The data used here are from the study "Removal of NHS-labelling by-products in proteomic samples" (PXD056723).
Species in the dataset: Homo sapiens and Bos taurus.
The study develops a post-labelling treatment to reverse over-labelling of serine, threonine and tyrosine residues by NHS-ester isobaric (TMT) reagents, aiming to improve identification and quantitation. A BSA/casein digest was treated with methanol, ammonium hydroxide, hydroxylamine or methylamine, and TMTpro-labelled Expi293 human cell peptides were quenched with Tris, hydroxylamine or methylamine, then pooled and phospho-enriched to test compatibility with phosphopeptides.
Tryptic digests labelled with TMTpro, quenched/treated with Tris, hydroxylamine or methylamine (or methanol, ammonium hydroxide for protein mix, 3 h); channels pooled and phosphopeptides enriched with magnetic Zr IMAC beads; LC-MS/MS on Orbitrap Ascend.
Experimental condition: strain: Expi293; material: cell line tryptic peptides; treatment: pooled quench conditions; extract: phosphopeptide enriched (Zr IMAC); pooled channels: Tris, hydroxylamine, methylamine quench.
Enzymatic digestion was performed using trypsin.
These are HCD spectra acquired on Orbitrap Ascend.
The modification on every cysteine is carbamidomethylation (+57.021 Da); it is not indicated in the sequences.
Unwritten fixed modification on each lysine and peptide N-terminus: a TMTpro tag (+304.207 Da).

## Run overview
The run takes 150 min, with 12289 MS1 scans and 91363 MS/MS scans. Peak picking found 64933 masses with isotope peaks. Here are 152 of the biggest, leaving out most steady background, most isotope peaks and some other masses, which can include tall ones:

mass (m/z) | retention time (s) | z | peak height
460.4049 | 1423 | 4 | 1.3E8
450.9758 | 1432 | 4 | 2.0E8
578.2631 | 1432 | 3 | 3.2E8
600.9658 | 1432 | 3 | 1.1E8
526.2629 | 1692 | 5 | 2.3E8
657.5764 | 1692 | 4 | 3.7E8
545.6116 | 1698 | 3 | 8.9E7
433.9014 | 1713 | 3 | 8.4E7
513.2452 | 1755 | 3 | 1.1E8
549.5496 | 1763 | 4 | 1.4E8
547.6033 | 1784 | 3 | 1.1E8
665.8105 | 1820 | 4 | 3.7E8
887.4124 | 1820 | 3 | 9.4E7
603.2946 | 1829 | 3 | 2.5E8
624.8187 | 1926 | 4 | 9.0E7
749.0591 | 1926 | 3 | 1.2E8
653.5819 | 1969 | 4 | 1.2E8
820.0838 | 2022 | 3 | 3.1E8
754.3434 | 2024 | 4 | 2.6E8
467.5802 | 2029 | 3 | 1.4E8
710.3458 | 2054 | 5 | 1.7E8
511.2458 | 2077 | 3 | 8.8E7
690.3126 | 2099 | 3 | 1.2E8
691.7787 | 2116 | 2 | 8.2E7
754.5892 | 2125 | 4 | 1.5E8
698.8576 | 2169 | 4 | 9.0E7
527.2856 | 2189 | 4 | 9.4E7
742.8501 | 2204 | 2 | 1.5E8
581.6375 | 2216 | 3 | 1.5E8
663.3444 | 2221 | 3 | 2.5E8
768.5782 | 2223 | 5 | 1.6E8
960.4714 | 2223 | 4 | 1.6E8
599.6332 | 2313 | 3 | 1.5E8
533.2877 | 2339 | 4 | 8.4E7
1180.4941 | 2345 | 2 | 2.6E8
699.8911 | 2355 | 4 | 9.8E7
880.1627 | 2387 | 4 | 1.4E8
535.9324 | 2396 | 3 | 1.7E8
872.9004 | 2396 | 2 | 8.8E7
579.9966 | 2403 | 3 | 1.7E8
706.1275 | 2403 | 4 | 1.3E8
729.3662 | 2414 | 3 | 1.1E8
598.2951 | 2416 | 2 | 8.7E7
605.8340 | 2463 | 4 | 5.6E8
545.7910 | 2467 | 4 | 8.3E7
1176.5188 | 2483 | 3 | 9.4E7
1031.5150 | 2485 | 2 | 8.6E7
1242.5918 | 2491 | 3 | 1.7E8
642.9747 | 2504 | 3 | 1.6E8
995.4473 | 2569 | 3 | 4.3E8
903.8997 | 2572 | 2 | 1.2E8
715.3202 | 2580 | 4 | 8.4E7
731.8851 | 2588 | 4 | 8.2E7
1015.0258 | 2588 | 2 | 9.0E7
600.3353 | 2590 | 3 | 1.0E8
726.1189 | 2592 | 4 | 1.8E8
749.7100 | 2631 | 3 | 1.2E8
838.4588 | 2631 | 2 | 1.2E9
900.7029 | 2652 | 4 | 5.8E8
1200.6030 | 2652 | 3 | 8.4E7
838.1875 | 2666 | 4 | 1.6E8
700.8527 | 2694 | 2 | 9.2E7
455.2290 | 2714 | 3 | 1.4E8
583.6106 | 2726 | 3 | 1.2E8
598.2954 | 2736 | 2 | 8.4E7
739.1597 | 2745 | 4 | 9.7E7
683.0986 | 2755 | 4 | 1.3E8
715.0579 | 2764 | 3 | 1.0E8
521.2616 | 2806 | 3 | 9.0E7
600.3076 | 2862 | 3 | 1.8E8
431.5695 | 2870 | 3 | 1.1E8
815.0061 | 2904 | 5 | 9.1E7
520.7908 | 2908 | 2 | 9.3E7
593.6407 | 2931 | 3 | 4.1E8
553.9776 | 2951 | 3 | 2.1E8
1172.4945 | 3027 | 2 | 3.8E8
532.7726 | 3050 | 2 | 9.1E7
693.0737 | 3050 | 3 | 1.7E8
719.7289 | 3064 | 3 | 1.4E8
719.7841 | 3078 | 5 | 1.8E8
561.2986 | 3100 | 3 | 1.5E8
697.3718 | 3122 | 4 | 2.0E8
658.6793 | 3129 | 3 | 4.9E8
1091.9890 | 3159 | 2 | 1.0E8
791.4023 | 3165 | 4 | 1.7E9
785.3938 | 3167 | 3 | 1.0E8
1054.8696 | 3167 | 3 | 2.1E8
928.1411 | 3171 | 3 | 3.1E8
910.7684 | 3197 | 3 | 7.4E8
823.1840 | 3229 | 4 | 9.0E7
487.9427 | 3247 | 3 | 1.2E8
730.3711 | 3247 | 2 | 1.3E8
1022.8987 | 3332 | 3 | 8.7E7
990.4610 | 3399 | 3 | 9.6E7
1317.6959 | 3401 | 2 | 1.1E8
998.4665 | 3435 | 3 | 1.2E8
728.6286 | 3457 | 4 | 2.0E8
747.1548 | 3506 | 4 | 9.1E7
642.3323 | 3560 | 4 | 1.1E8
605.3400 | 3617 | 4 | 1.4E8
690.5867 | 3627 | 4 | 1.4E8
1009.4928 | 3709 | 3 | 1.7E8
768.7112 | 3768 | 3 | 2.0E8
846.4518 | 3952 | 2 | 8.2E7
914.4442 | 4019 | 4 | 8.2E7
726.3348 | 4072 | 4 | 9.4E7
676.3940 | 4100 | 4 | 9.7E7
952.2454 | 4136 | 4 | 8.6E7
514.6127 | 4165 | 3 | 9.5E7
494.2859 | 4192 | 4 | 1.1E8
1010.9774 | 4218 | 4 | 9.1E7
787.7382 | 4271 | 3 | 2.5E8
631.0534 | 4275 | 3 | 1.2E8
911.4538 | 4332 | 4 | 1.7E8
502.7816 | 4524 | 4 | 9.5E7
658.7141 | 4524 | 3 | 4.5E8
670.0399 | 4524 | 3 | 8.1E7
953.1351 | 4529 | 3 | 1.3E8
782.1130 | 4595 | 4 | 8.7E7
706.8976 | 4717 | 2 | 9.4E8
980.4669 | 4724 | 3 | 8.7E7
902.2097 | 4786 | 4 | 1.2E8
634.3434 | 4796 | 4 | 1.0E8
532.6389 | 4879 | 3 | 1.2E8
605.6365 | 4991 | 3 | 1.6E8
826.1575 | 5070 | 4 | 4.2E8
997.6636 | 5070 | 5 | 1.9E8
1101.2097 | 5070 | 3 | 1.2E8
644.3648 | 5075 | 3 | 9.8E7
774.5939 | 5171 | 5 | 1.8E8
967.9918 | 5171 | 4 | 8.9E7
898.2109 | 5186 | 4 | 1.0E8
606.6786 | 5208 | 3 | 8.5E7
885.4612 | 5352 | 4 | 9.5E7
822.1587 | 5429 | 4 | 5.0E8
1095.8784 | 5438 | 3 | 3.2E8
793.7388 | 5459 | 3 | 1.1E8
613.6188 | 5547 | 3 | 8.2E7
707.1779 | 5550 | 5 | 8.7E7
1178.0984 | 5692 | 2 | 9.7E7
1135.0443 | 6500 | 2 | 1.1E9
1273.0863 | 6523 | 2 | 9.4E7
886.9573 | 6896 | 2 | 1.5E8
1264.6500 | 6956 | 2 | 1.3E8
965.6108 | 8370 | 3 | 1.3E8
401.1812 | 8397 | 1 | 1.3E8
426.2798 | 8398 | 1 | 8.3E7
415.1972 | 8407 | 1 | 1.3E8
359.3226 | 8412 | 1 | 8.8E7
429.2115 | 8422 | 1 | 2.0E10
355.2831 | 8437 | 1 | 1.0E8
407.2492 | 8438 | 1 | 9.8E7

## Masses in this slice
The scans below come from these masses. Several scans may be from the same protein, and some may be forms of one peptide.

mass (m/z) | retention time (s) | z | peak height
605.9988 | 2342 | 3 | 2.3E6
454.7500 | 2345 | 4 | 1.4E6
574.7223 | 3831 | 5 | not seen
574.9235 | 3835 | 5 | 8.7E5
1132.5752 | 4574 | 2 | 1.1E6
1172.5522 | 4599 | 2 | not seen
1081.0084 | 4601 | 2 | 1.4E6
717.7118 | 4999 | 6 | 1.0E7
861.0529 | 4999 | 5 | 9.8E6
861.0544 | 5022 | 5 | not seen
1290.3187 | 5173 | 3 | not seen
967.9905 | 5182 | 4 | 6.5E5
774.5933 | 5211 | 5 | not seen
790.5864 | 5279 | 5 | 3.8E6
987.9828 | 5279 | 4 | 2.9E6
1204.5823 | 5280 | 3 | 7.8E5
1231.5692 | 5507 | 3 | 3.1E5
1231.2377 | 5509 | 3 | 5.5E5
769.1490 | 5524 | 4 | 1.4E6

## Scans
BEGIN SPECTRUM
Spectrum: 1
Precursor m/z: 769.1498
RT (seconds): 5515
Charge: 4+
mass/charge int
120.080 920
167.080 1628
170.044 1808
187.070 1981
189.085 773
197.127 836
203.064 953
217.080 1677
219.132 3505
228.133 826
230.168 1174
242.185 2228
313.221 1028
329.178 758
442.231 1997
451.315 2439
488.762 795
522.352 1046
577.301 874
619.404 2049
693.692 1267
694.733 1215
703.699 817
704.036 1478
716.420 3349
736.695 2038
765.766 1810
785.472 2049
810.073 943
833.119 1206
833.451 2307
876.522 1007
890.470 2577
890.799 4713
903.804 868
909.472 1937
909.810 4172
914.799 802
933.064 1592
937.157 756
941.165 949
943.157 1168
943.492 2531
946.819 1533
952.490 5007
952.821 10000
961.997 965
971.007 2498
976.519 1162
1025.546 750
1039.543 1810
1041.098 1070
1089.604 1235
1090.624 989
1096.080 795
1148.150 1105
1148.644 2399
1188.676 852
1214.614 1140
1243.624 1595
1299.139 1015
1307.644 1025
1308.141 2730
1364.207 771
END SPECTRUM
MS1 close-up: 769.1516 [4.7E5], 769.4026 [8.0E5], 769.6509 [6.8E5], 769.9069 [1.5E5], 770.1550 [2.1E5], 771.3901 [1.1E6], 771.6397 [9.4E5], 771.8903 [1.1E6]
What each peak is:
y1+: 451.315
y2+: 522.352
y3+: 619.404
y5++: 442.231
b7+: 976.519
b8+: 1089.604
b9+: 1188.676
b16++: 971.007
b17++: 1039.543
b18++: 1096.080
y5-H3PO4+: 785.472
b16-H2O++: 961.997
Candidate: TLDEGVGLVHSNIATEHIPS[Phospho]PAK, 0.90
Source protein: Hydroxymethylglutaryl-CoA synthase, cytoplasmic (HMGCS1, Q01581)

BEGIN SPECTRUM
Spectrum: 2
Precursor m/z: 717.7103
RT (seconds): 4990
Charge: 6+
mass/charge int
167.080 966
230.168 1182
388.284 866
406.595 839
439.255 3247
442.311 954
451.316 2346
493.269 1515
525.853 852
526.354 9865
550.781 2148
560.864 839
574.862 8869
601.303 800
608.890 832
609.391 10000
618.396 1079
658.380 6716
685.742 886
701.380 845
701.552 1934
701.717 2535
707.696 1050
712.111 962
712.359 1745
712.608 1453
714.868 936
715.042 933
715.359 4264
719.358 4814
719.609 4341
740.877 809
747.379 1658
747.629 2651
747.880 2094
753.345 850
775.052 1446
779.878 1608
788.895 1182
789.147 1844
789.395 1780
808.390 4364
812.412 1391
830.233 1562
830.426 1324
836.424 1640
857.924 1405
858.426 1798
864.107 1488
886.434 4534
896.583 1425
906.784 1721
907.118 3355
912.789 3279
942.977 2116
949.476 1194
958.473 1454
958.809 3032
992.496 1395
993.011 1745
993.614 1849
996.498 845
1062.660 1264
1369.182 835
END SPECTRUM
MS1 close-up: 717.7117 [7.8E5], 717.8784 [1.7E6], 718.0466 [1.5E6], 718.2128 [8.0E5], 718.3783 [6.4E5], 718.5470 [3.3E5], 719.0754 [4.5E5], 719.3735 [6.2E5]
What each peak is:
y1+: 451.316
y2++: 442.311
y4++: 526.354
y6++: 658.380
y6+++: 439.255
b6++: 493.269
b7++: 550.781
b8++: 601.303
b10++: 715.359
b11++: 779.878
b12++: 808.390
b13++: 857.924
b14++: 886.434
b15++: 942.977
b17+++: 707.696
b20+++: 812.412
b23+++: 912.789
b24+++: 958.473
y5-H3PO4++: 560.864
y6-H3PO4++: 609.391
parent-H3PO4^6: 701.380
parent-NH3^6: 714.868
parent-H3PO4^6 M+1: 701.552
parent-H3PO4^6 M+2: 701.717
parent-NH3^6 M+1: 715.042
b13++ M+1: 858.426
b24+++ M+1: 958.809
Candidate: RPTPNDDTLDEGVGLVHSNIATEHIPS[Phospho]PAKK, 0.95
Source protein: Hydroxymethylglutaryl-CoA synthase, cytoplasmic (HMGCS1, Q01581)

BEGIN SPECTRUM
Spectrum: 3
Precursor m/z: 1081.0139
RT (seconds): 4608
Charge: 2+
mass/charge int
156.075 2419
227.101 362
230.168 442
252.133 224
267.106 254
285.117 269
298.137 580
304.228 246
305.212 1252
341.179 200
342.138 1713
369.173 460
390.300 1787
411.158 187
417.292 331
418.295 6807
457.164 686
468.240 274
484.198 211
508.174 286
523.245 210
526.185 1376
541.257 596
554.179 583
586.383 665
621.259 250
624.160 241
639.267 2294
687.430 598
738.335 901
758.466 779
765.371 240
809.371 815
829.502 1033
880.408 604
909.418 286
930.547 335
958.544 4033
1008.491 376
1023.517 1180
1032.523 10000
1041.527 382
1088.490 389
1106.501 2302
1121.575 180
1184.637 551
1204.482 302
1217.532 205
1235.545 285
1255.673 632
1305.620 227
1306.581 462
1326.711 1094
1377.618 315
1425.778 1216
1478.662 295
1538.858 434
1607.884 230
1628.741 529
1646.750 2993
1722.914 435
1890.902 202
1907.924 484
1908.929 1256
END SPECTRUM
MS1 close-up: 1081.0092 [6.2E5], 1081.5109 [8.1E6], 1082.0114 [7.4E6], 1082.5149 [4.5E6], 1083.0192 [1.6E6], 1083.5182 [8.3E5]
What each peak is:
y1+: 156.075
y2+: 285.117
y3+: 342.138
b1+: 418.295
b3+: 586.383
b4+: 687.430
b5+: 758.466
b6+: 829.502
b7+: 958.544
b9+: 1184.637
b10+: 1255.673
b11+: 1326.711
b12+: 1425.778
b13+: 1538.858
y2-H2O+: 267.106
b14-H3PO4+: 1607.884
a1+: 390.300
a7+: 930.547
internal EP: 227.101
internal AEP: 298.137
internal PATA: 341.179
internal AAEP: 369.173
internal PEAAV: 468.240
internal PATAAE: 541.257
tag ion: 305.212
Candidate: LPATAAEPEAAVIS[Phospho]NGEH, 0.99
Source protein: Hydroxymethylglutaryl-CoA synthase, cytoplasmic (HMGCS1, Q01581)

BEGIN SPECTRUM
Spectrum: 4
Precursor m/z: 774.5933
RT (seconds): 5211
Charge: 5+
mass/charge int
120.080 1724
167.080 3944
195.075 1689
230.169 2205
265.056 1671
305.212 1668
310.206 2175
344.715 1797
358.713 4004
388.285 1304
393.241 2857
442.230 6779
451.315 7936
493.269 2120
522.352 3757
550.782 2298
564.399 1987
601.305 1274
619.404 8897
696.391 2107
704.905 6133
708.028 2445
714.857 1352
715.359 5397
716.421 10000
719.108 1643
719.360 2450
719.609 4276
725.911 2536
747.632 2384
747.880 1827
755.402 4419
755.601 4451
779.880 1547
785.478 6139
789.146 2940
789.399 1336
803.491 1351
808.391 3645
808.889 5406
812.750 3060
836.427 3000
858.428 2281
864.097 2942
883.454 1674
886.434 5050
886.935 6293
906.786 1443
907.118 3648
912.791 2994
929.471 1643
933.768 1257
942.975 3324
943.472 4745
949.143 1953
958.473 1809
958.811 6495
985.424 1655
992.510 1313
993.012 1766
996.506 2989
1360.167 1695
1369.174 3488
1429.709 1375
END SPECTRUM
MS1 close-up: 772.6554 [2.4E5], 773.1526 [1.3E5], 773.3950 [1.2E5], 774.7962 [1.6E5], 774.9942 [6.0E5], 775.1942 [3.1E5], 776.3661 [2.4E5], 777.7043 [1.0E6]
Compared with scan 2, the neutral mass is about 432.29 Da lighter. Recurring here: that scan's b10++, b11++, b12++, b14++, b15++, b23+++, b24+++ and y1+. Moved by the same mass, divided by the ion's charge: scan 2's y4++ to 310.206 (y3++ here), y6++ to 442.230 (y5++ here).
What each peak is:
y1+: 451.315
y2+: 522.352
y3+: 619.404
y3++: 310.206
y5+: 883.454
y5++: 442.230
y14++: 943.472
y15++: 993.012
b6++: 493.269
b7++: 550.782
b8++: 601.305
b10+: 1429.709
b10++: 715.359
b11++: 779.880
b12++: 808.391
b14++: 886.434
b15++: 942.975
b16++: 992.510
b23+++: 912.791
b24+++: 958.473
y4-H3PO4++: 344.715
y5-H3PO4+: 785.478
y5-H3PO4++: 393.241
b23-NH3++: 1360.167
internal PS[Phospho]: 265.056
tag ion: 305.212
b12++ M+1: 808.889
b14++ M+1: 886.935
Candidate: RPTPNDDTLDEGVGLVHSNIATEHIPS[Phospho]PAK, 0.98
Source protein: Hydroxymethylglutaryl-CoA synthase, cytoplasmic (HMGCS1, Q01581)

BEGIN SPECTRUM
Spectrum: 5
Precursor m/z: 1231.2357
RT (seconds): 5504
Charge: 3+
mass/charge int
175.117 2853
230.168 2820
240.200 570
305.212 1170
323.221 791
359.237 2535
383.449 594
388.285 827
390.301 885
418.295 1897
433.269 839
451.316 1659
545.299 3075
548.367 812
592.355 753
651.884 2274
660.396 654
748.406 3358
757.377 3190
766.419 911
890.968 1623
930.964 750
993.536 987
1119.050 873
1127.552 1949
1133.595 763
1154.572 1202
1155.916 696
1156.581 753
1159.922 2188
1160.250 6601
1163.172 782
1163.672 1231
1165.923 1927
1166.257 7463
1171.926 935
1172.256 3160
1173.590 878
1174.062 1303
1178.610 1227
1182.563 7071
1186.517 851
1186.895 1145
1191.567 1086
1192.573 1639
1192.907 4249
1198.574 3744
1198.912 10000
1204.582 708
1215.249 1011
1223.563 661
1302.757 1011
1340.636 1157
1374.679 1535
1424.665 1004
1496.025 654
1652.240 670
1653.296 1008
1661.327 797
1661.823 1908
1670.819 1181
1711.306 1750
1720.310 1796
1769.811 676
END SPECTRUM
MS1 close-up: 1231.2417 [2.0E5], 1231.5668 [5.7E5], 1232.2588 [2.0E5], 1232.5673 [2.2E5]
What each peak is:
y1+: 175.117
y3+: 359.237
y5+: 545.299
y7+: 757.377
y9+: 1302.757
y9++: 651.884
y13++: 890.968
y18++: 1127.552
b1+: 418.295
b3+: 592.355
y24-H3PO4++: 1374.679
b5-H3PO4+: 748.406
b11-H3PO4+: 1340.636
a1+: 390.301
parent-H3PO4+++: 1198.574
tag ion: 305.212
parent-H3PO4+++ M+1: 1198.912
Candidate: LSSSS[Phospho]PGATVS[Phospho]PSSSDAEYDKLPDADLAR, 0.60 / LSSS[Phospho]SPGATVS[Phospho]PSSSDAEYDKLPDADLAR, 0.10 / LSSSS[Phospho]PGAT[Phospho]VSPSSSDAEYDKLPDADLAR, 0.10 / LSSSSPGAT[Phospho]VS[Phospho]PSSSDAEYDKLPDADLAR, 0.05
Source protein: Nuclear receptor coactivator 7 (NCOA7, Q8NI08)

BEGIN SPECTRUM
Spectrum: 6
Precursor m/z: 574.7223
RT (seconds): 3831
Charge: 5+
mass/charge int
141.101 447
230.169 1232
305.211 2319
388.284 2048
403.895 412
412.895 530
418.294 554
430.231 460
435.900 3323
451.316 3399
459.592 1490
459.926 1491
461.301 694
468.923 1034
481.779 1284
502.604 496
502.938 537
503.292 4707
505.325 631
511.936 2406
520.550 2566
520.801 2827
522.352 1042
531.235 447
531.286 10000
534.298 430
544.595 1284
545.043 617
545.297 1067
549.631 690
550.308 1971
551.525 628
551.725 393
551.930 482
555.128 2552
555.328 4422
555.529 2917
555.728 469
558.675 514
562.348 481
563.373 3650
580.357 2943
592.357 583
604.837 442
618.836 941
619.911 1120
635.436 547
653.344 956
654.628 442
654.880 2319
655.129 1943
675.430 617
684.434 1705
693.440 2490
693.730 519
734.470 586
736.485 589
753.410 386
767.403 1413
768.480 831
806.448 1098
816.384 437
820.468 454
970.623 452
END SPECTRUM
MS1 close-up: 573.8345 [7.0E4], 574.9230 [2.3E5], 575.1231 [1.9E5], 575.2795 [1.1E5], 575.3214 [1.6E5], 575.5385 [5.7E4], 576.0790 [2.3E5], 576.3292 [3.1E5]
What each peak is:
y1+: 451.316
y2+: 580.357
y3+: 693.440
y4++: 563.373
y5++: 619.911
y6++: 684.434
b1+: 418.294
b2+: 505.325
b3+: 592.357
b5+: 806.448
b6++: 481.779
b7++: 550.308
b8++: 618.836
b8+++: 412.895
b11++: 816.384
b11+++: 544.595
y2-H2O+: 562.348
y3-H2O+: 675.430
y8-H3PO4++: 768.480
b9-H3PO4++: 653.344
b11-H3PO4++: 767.403
parent-H3PO4^5: 555.128
tag ion: 305.211
parent-H3PO4^5 M+1: 555.328
parent-H3PO4^5 M+2: 555.529
parent-H3PO4^5 M+3: 555.728
Candidate: LSSVDRHHS[Phospho]VEIKIEK, 0.99
Source protein: Scaffold attachment factor B2 (SAFB2, Q14151)

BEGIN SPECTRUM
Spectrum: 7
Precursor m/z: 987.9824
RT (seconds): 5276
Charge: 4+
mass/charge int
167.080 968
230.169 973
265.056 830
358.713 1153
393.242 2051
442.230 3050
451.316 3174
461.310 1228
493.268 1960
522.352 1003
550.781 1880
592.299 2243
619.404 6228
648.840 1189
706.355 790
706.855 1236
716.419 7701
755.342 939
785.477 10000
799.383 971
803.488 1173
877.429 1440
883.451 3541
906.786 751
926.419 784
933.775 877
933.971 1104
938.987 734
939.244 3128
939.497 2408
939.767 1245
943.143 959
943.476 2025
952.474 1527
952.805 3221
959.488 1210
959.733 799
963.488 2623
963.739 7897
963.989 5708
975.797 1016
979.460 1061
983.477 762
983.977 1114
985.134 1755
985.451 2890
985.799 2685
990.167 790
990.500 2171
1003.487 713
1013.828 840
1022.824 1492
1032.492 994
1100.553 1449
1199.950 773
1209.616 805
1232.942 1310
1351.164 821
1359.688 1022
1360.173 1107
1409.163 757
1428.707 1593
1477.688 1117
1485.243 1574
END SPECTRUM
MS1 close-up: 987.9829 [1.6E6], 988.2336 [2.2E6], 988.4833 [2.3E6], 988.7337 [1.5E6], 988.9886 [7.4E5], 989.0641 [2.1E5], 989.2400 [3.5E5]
Against scan 4, this peptide measures about 79.97 Da heavier. Recurring here: scan 4's b6++, b7++, y1+, y2+, y3+, y5+, y5++ and y14++. Moved by the same mass, divided by the ion's charge: that scan's b10++ to 755.342, b14++ to 926.419, b16++ to 1032.492, b24+++ to 985.134.
What each peak is:
y1+: 451.316
y2+: 522.352
y3+: 619.404
y5+: 883.451
y5++: 442.230
y14++: 943.476
b1+: 461.310
b6++: 493.268
b7+: 1100.553
b7++: 550.781
b10++: 755.342
b14++: 926.419
b16++: 1032.492
b24+++: 985.134
b25+++: 1022.824
y5-H3PO4+: 785.477
y5-H3PO4++: 393.242
b8-H3PO4++: 592.299
b9-H3PO4++: 648.840
b10-H3PO4++: 706.355
b12-H3PO4++: 799.383
b14-H3PO4++: 877.429
b15-H3PO4++: 933.971
parent-H3PO4++++: 963.488
parent-H2O++++: 983.477
internal PS[Phospho]: 265.056
b10-H3PO4++ M+1: 706.855
parent-H3PO4++++ M+1: 963.739
parent-H3PO4++++ M+2: 963.989
Candidate: RPTPNDDT[Phospho]LDEGVGLVHSNIATEHIPS[Phospho]PAK, 0.99
Source protein: Hydroxymethylglutaryl-CoA synthase, cytoplasmic (HMGCS1, Q01581)

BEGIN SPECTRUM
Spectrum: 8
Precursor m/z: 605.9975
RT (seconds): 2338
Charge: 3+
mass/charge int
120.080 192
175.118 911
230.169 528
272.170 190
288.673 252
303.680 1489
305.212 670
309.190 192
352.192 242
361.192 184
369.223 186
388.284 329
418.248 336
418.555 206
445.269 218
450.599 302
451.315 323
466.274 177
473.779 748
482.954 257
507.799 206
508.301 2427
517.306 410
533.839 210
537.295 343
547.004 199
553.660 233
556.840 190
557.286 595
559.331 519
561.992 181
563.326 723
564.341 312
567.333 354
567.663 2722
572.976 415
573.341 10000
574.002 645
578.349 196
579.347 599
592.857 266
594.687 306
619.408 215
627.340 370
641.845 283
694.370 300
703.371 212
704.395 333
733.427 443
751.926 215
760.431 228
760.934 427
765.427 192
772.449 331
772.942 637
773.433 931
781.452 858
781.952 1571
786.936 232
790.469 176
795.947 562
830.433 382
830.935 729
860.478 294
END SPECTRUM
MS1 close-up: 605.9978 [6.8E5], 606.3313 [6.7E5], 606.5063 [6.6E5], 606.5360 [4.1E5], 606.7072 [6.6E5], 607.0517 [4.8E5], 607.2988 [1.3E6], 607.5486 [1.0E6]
What each peak is:
y1+: 175.118
y2+: 272.170
y3+: 369.223
y4+: 466.274
y5+: 563.326
y7+: 733.427
y8++: 445.269
y9++: 473.779
b8++: 627.340
y3-NH3+: 352.192
b8-H3PO4++: 578.349
parent-H3PO4+++: 573.341
tag ion: 305.212
Candidate: RLS[Phospho]EGRGLPPPPR, 0.99
Source protein: Scaffold attachment factor B2 (SAFB2, Q14151)

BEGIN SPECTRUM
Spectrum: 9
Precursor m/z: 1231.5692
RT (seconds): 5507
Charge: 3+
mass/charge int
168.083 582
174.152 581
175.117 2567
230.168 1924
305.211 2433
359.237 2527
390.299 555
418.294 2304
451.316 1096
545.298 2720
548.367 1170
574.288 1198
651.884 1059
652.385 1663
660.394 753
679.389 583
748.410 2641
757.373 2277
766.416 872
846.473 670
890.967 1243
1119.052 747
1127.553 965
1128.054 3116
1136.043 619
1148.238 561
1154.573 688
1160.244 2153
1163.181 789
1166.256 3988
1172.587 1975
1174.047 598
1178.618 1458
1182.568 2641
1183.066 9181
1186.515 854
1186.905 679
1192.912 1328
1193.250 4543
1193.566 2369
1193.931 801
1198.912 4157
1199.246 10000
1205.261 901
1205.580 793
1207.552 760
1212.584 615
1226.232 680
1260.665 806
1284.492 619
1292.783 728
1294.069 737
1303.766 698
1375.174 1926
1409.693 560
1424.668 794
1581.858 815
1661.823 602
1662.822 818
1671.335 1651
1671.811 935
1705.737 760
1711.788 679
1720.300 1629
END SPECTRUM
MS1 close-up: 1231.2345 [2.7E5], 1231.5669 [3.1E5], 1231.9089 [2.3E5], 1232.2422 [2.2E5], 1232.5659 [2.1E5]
What each peak is:
y1+: 175.117
y3+: 359.237
y5+: 545.298
y7+: 757.373
y9++: 651.884
y13++: 890.967
y18++: 1127.553
b1+: 418.294
b4+: 679.389
b5-H3PO4+: 748.410
a1+: 390.299
tag ion: 305.211
y9++ M+1: 652.385
y18++ M+1: 1128.054
Candidate: LSSSS[Phospho]PGATVS[Phospho]PSSSDAEYDKLPDADLAR at M+1, 0.30 / LSSSSPGAT[Phospho]VS[Phospho]PSSSDAEYDKLPDADLAR at M+1, 0.10 / LSSSS[Phospho]PGAT[Phospho]VSPSSSDAEYDKLPDADLAR at M+1, 0.05 / LSSSS[Phospho]PGATVSPS[Phospho]SSDAEYDKLPDADLAR at M+1, 0.05
Source protein: Nuclear receptor coactivator 7 (NCOA7, Q8NI08), if the peptide is right

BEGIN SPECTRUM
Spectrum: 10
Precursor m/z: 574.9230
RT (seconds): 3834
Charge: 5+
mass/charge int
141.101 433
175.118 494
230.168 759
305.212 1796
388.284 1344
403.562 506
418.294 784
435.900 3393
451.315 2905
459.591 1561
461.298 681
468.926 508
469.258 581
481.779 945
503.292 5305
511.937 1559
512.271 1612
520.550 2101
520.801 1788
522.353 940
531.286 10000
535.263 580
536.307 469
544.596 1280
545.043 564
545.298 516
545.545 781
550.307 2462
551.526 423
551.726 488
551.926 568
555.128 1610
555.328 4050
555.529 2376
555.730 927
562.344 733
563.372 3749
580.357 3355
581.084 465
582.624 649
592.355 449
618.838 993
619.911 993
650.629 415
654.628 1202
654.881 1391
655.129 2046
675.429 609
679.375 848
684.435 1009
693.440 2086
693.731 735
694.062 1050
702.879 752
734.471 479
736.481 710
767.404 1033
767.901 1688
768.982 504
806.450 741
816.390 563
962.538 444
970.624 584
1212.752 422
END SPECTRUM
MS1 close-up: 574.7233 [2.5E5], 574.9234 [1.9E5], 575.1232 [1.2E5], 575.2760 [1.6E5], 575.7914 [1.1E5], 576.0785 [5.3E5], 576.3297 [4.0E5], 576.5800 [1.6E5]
What each peak is:
y1+: 451.315
y2+: 580.357
y3+: 693.440
y4++: 563.372
y5++: 619.911
y6++: 684.435
b1+: 418.294
b3+: 592.355
b5+: 806.450
b6++: 481.779
b7++: 550.307
b8++: 618.838
b11++: 816.390
b11+++: 544.596
y2-H2O+: 562.344
y3-H2O+: 675.429
b10-H3PO4++: 702.879
b11-H3PO4++: 767.404
parent-H3PO4^5: 555.128
tag ion: 305.212
parent-H3PO4^5 M+1: 555.328
parent-H3PO4^5 M+2: 555.529
parent-H3PO4^5 M+3: 555.730
b11-H3PO4++ M+1: 767.901
Candidate: LSSVDRHHS[Phospho]VEIKIEK at M+1, 0.99
Source protein: Scaffold attachment factor B2 (SAFB2, Q14151)

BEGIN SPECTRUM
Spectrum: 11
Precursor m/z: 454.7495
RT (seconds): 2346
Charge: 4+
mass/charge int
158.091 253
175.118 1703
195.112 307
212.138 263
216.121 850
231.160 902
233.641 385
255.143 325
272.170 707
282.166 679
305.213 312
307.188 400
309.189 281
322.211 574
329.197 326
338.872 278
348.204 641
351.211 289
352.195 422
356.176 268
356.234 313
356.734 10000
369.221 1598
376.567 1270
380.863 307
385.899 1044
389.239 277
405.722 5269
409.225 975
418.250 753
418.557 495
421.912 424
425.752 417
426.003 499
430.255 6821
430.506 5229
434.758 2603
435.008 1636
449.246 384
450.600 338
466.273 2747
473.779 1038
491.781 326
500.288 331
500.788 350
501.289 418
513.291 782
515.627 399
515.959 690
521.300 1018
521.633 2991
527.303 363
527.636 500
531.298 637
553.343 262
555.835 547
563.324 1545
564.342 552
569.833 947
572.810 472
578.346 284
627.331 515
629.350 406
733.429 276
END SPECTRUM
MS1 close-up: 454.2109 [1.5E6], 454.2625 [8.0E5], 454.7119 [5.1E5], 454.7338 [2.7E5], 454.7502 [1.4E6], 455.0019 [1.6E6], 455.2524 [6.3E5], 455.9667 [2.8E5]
Same neutral mass as scan 8, in a different charge state and at about the same time. Shared peaks include that scan's b8++, y1+, y2+, y3+, y4+, y5+, y7+ and y9++.
What each peak is:
y1+: 175.118
y2+: 272.170
y3+: 369.221
y4+: 466.273
y4++: 233.641
y5+: 563.324
y5++: 282.166
y7+: 733.429
y9++: 473.779
b1++: 231.160
b7+++: 380.863
b8++: 627.331
b8+++: 418.557
y1-NH3+: 158.091
y2-NH3+: 255.143
y3-H2O+: 351.211
y3-NH3+: 352.195
y4-NH3+: 449.246
y11-H3PO4++: 572.810
y12-H3PO4++: 629.350
b3-H3PO4++: 322.211
b8-H3PO4++: 578.346
parent-H3PO4++++: 430.255
tag ion: 305.213
parent-H3PO4++++ M+1: 430.506
Candidate: RLS[Phospho]EGRGLPPPPR, 0.99
Source protein: Scaffold attachment factor B2 (SAFB2, Q14151)

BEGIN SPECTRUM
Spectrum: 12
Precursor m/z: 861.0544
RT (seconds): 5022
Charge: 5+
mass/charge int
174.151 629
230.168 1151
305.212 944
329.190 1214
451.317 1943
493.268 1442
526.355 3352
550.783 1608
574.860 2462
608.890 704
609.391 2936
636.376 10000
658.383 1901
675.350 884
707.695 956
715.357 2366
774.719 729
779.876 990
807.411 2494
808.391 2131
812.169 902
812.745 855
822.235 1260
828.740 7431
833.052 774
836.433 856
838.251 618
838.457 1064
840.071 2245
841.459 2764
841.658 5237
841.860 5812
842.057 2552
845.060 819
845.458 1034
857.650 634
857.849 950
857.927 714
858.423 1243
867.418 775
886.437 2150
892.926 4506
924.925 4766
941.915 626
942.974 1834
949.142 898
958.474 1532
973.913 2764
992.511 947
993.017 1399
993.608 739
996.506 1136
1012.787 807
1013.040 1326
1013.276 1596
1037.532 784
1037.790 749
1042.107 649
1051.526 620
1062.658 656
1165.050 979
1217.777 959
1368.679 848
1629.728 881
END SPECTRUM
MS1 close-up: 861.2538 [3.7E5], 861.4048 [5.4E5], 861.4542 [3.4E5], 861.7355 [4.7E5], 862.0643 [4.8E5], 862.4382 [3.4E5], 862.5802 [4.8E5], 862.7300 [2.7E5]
The same neutral mass as scan 2, in a different charge state. The peaks in common include scan 2's b13++, b14++, b15++, b17+++, b24+++, y1+, y4++ and y6++.
What each peak is:
y1+: 451.317
y4++: 526.355
y6++: 658.383
b6++: 493.268
b7++: 550.783
b10++: 715.357
b11++: 779.876
b12++: 808.391
b13++: 857.927
b14++: 886.437
b15++: 942.974
b16++: 992.511
b17+++: 707.695
b19+++: 774.719
b23++: 1368.679
b24+++: 958.474
y6-H3PO4+: 1217.777
y6-H3PO4++: 609.391
y14-H3PO4++: 1042.107
parent-H3PO4^5: 841.459
parent-NH3^5: 857.650
tag ion: 305.212
parent-H3PO4^5 M+1: 841.658
parent-H3PO4^5 M+2: 841.860
parent-H3PO4^5 M+3: 842.057
parent-NH3^5 M+1: 857.849
b13++ M+1: 858.423
b16++ M+1: 993.017
Candidate: RPTPNDDTLDEGVGLVHSNIATEHIPS[Phospho]PAKK, 0.98
Source protein: Hydroxymethylglutaryl-CoA synthase, cytoplasmic (HMGCS1, Q01581)

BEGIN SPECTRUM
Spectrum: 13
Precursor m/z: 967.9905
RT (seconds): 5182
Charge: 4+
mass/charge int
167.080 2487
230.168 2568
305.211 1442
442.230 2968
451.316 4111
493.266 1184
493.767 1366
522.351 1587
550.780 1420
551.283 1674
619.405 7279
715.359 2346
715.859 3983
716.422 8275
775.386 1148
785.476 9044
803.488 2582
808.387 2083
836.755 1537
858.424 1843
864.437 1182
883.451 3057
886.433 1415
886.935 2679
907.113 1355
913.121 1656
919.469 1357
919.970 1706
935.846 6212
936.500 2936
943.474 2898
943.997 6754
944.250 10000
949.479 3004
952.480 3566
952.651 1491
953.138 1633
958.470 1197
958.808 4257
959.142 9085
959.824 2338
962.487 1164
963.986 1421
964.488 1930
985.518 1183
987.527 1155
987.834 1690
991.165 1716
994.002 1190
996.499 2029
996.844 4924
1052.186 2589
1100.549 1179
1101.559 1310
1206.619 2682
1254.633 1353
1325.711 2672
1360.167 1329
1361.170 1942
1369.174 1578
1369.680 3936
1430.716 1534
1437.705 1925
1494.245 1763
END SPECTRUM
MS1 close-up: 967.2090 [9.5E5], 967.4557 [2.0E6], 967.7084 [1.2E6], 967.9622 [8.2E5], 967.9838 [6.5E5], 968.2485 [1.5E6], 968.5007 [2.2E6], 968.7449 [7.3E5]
The same neutral mass as scan 4, in a different charge state and at about the same time. Recurring here: that scan's b14++, b24+++, y1+, y2+, y3+, y5+, y5++ and y14++.
What each peak is:
y1+: 451.316
y2+: 522.351
y3+: 619.405
y5+: 883.451
y5++: 442.230
y14++: 943.474
b6+: 985.518
b6++: 493.266
b7+: 1100.549
b7++: 550.780
b10++: 715.359
b12++: 808.387
b14++: 886.433
b24+++: 958.470
y5-H3PO4+: 785.476
b23-NH3++: 1360.167
tag ion: 305.211
b6++ M+1: 493.767
b7++ M+1: 551.283
b10++ M+1: 715.859
b14++ M+1: 886.935
b7+ M+1: 1101.559
Candidate: RPTPNDDTLDEGVGLVHSNIATEHIPS[Phospho]PAK, 0.90
Source protein: Hydroxymethylglutaryl-CoA synthase, cytoplasmic (HMGCS1, Q01581)

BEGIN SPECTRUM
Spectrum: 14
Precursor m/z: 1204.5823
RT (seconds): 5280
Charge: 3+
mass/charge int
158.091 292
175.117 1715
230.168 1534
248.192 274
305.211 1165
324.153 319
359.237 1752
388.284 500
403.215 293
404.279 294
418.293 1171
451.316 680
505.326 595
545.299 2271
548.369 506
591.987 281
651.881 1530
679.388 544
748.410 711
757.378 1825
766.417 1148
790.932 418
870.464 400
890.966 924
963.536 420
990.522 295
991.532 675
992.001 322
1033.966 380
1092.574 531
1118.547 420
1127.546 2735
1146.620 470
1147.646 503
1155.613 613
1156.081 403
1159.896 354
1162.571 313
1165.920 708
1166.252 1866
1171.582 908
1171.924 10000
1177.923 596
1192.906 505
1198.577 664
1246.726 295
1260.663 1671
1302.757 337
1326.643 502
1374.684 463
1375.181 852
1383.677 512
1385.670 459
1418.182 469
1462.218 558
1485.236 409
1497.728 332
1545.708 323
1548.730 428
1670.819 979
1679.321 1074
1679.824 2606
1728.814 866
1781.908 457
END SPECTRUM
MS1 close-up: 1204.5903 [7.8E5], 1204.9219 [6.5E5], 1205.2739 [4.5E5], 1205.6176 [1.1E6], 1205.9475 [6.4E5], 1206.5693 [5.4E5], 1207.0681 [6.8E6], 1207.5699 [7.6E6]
What each peak is:
y1+: 175.117
y3+: 359.237
y5+: 545.299
y7+: 757.378
y8+: 870.464
y9+: 1302.757
y9++: 651.881
y11++: 790.932
y13++: 890.966
y15++: 992.001
y18++: 1127.546
b1+: 418.293
b2+: 505.326
b4+: 679.388
b5+: 766.417
b8+: 991.532
b9+: 1092.574
y1-NH3+: 158.091
y18-H2O++: 1118.547
y24-H3PO4++: 1374.684
y25-H3PO4++: 1418.182
y27-NH3++: 1545.708
y28-H3PO4++: 1548.730
b5-H2O+: 748.410
b11-H3PO4+: 1260.663
b24-H3PO4++: 1485.236
a8+: 963.536
parent-H3PO4+++: 1171.924
parent-H2O+++: 1198.577
tag ion: 305.211
y24-H3PO4++ M+1: 1375.181
Candidate: LSSSSPGATVS[Phospho]PSSSDAEYDKLPDADLAR, 0.90
Source protein: Nuclear receptor coactivator 7 (NCOA7, Q8NI08)

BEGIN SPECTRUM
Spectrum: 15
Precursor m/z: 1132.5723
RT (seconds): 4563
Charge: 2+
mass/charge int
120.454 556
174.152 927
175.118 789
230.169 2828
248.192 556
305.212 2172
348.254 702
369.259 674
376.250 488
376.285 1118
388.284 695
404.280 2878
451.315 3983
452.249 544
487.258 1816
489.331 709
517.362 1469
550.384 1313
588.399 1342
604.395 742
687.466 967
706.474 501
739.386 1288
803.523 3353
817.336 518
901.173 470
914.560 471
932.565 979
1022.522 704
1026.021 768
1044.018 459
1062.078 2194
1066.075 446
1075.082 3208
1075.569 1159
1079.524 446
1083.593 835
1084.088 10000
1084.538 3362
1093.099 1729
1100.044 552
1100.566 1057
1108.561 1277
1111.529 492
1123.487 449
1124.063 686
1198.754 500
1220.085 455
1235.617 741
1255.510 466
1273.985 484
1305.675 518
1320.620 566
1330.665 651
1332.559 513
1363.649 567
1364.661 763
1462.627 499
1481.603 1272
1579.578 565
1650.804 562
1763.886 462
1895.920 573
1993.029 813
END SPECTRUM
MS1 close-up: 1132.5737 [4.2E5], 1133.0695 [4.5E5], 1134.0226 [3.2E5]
What each peak is:
y1+: 451.315
y2+: 550.384
y4+: 706.474
y5+: 803.523
y6+: 932.565
y9+: 1305.675
b1+: 404.280
b2+: 517.362
b3+: 604.395
y6-H2O+: 914.560
b10-H3PO4+: 1363.649
a1+: 376.285
parent-H3PO4++: 1083.593
parent-NH3++: 1124.063
tag ion: 305.212
b10-H3PO4+ M+1: 1364.661
Candidate: VLSS[Phospho]TSEEDEPGVVK, 0.60 / VLSSTS[Phospho]EEDEPGVVK, 0.25 / VLSST[Phospho]SEEDEPGVVK, 0.10
Source protein: Nuclear receptor coactivator 7 (NCOA7, Q8NI08)

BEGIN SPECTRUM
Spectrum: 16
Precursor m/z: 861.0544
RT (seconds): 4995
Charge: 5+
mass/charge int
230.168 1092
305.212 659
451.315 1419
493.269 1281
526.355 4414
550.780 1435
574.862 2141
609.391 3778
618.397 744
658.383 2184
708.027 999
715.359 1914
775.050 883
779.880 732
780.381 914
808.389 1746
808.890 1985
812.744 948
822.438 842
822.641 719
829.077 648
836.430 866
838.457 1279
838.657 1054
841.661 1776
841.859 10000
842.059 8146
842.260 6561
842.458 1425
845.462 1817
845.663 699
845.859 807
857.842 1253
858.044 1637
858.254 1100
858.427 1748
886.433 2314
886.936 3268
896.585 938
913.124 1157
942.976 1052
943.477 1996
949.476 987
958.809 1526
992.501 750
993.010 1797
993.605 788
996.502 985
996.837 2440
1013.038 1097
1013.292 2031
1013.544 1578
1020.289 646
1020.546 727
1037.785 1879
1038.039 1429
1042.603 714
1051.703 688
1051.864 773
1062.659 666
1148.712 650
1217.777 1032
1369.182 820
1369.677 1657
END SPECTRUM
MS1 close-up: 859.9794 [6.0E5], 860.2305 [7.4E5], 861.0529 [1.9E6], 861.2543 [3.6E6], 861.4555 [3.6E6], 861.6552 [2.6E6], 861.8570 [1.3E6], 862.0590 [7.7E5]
Same precursor as scan 12 and at about the same time. Shared peaks include scan 12's b11++, b12++, b14++, b15++, b16++, y1+, y4++ and y6++.
What each peak is:
y1+: 451.315
y4+: 1051.703
y4++: 526.355
y6++: 658.383
b6++: 493.269
b7++: 550.780
b10++: 715.359
b11++: 779.880
b12++: 808.389
b14++: 886.433
b15++: 942.976
b16++: 992.501
y6-H3PO4+: 1217.777
y6-H3PO4++: 609.391
tag ion: 305.212
b11++ M+1: 780.381
b12++ M+1: 808.890
b14++ M+1: 886.936
b15++ M+1: 943.477
Candidate: RPTPNDDTLDEGVGLVHSNIATEHIPS[Phospho]PAKK, 0.90
Source protein: Hydroxymethylglutaryl-CoA synthase, cytoplasmic (HMGCS1, Q01581)

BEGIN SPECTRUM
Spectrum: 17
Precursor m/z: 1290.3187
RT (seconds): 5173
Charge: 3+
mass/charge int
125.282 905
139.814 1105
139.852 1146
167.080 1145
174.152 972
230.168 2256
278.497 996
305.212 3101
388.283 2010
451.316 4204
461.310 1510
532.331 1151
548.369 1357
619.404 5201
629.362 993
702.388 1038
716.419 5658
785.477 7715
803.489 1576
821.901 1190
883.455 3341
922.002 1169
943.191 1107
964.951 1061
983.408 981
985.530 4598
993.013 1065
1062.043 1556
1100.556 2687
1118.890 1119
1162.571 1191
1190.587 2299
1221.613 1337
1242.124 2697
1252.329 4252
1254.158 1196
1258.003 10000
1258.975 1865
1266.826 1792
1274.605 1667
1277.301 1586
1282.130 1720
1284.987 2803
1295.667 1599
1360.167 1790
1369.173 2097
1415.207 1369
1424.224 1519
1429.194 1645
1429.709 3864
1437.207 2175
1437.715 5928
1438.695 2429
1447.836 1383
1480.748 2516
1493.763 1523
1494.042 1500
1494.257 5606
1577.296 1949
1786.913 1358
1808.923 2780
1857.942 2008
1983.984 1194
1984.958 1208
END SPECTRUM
The same neutral mass as scan 13, at another charge and at about the same time. Recurring here: that scan's b6+, b7+, y1+, y3+ and y5+.
What each peak is:
y1+: 451.316
y3+: 619.404
y5+: 883.455
y15++: 993.013
b1+: 461.310
b6+: 985.530
b7+: 1100.556
b10+: 1429.709
b24++: 1437.207
b25++: 1493.763
y5-H3PO4+: 785.477
b23-NH3++: 1360.167
tag ion: 305.212
b24++ M+1: 1437.715
Candidate: RPTPNDDTLDEGVGLVHSNIATEHIPS[Phospho]PAK, 0.90
Source protein: Hydroxymethylglutaryl-CoA synthase, cytoplasmic (HMGCS1, Q01581)

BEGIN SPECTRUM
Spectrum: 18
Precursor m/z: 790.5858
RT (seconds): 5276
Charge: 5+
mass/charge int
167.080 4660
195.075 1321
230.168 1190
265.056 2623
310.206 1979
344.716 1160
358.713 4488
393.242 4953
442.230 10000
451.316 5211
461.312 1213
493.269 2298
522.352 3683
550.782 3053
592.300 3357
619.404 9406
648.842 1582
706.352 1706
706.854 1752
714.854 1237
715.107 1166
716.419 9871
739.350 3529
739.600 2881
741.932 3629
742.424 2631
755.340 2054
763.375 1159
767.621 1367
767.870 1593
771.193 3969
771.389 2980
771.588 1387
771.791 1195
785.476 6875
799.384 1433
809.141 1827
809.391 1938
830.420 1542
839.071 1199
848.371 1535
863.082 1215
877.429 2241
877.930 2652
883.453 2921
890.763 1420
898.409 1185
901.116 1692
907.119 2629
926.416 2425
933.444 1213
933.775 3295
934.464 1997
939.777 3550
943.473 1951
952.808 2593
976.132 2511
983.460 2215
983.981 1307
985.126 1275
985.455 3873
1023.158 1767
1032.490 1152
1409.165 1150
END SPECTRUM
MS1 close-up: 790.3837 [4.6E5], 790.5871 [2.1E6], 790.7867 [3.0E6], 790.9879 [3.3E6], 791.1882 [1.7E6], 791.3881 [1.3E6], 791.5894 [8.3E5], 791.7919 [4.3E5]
Same neutral mass as scan 7, at another charge and at about the same time. The peaks in common include scan 7's b16++, b24+++, y1+, y2+, y3+, y5+, y5++ and y14++.
What each peak is:
y1+: 451.316
y2+: 522.352
y3+: 619.404
y3++: 310.206
y5+: 883.453
y5++: 442.230
y14++: 943.473
b1+: 461.312
b6++: 493.269
b7++: 550.782
b10++: 755.340
b12++: 848.371
b14++: 926.416
b16++: 1032.490
b20+++: 839.071
b24+++: 985.126
y4-H3PO4++: 344.716
y5-H3PO4+: 785.476
y5-H3PO4++: 393.242
y14-H2O++: 934.464
b8-H3PO4++: 592.300
b9-H3PO4++: 648.842
b10-H3PO4++: 706.352
b12-H3PO4++: 799.384
b14-H3PO4++: 877.429
internal PS[Phospho]: 265.056
b10-H3PO4++ M+1: 706.854
b14-H3PO4++ M+1: 877.930
b24+++ M+1: 985.455
Candidate: RPTPNDDT[Phospho]LDEGVGLVHSNIATEHIPS[Phospho]PAK, 0.98
Source protein: Hydroxymethylglutaryl-CoA synthase, cytoplasmic (HMGCS1, Q01581)

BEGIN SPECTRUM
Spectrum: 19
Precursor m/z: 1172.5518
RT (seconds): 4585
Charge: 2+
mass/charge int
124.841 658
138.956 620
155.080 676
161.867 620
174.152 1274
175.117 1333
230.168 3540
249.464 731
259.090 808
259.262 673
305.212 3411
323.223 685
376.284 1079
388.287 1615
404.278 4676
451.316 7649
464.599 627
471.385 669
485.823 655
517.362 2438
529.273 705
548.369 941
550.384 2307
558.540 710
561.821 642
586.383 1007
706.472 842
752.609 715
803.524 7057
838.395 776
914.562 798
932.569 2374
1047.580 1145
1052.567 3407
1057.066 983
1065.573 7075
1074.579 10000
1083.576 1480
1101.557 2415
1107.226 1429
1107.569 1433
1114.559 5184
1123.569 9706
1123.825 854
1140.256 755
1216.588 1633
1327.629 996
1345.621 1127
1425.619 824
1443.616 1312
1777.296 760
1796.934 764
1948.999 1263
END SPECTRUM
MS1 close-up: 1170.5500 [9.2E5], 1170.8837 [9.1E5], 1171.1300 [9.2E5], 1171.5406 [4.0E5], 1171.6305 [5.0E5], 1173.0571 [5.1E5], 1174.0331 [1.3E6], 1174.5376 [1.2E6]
What each peak is:
y1+: 451.316
y2+: 550.384
y4+: 706.472
y5+: 803.524
y6+: 932.569
b1+: 404.278
b2+: 517.362
y6-H2O+: 914.562
b3-H3PO4+: 586.383
b10-H3PO4+: 1443.616
a1+: 376.284
parent-H3PO4++: 1123.569
tag ion: 305.212
Candidate: VLS[Phospho]S[Phospho]TSEEDEPGVVK, 0.40 / VLS[Phospho]STS[Phospho]EEDEPGVVK, 0.25 / VLS[Phospho]ST[Phospho]SEEDEPGVVK, 0.15 / VLSS[Phospho]TS[Phospho]EEDEPGVVK, 0.10
Source protein: Nuclear receptor coactivator 7 (NCOA7, Q8NI08)

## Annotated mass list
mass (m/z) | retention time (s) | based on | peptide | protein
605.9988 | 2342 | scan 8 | RLS[Phospho]EGRGLPPPPR | SAFB2
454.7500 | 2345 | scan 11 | RLS[Phospho]EGRGLPPPPR | SAFB2
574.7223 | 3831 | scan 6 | LSSVDRHHS[Phospho]VEIKIEK | SAFB2
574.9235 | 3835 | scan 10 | LSSVDRHHS[Phospho]VEIKIEK at M+1 | SAFB2
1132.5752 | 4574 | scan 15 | VLSS[Phospho]TSEEDEPGVVK (site uncertain) | NCOA7
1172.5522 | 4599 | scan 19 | VLS[Phospho]S[Phospho]TSEEDEPGVVK (site uncertain) | NCOA7
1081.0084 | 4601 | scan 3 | LPATAAEPEAAVIS[Phospho]NGEH | HMGCS1
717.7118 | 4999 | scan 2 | RPTPNDDTLDEGVGLVHSNIATEHIPS[Phospho]PAKK | HMGCS1
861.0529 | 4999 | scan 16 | RPTPNDDTLDEGVGLVHSNIATEHIPS[Phospho]PAKK | HMGCS1
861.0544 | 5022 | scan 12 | RPTPNDDTLDEGVGLVHSNIATEHIPS[Phospho]PAKK | HMGCS1
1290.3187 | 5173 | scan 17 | RPTPNDDTLDEGVGLVHSNIATEHIPS[Phospho]PAK | HMGCS1
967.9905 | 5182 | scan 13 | RPTPNDDTLDEGVGLVHSNIATEHIPS[Phospho]PAK | HMGCS1
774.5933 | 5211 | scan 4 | RPTPNDDTLDEGVGLVHSNIATEHIPS[Phospho]PAK | HMGCS1
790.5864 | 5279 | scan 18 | RPTPNDDT[Phospho]LDEGVGLVHSNIATEHIPS[Phospho]PAK | HMGCS1
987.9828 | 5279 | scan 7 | RPTPNDDT[Phospho]LDEGVGLVHSNIATEHIPS[Phospho]PAK | HMGCS1
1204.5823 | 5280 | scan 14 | LSSSSPGATVS[Phospho]PSSSDAEYDKLPDADLAR | NCOA7
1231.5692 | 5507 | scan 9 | LSSSS[Phospho]PGATVS[Phospho]PSSSDAEYDKLPDADLAR at M+1 (only a guess) | NCOA7, if the peptide is right
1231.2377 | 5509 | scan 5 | LSSSS[Phospho]PGATVS[Phospho]PSSSDAEYDKLPDADLAR (site uncertain) | NCOA7
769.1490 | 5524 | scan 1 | TLDEGVGLVHSNIATEHIPS[Phospho]PAK | HMGCS1

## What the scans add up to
- Scans 1, 2, 3, 4, 7, 12, 13, 16, 17 and 18: 4 peptides of Hydroxymethylglutaryl-CoA synthase, cytoplasmic (HMGCS1, Q01581). These scans cover residues 469-499 and 503-520 of its 520 residues.
- Scans 5, 14, 15 and 19: 2 peptides of Nuclear receptor coactivator 7 (NCOA7, Q8NI08). These scans cover residues 169-197 and 206-220 of its 942 residues. Scan 9 may belong here too.
- Scans 6, 8, 10 and 11: 2 peptides of Scaffold attachment factor B2 (SAFB2, Q14151). These scans cover residues 505-520 and 830-842 of its 953 residues.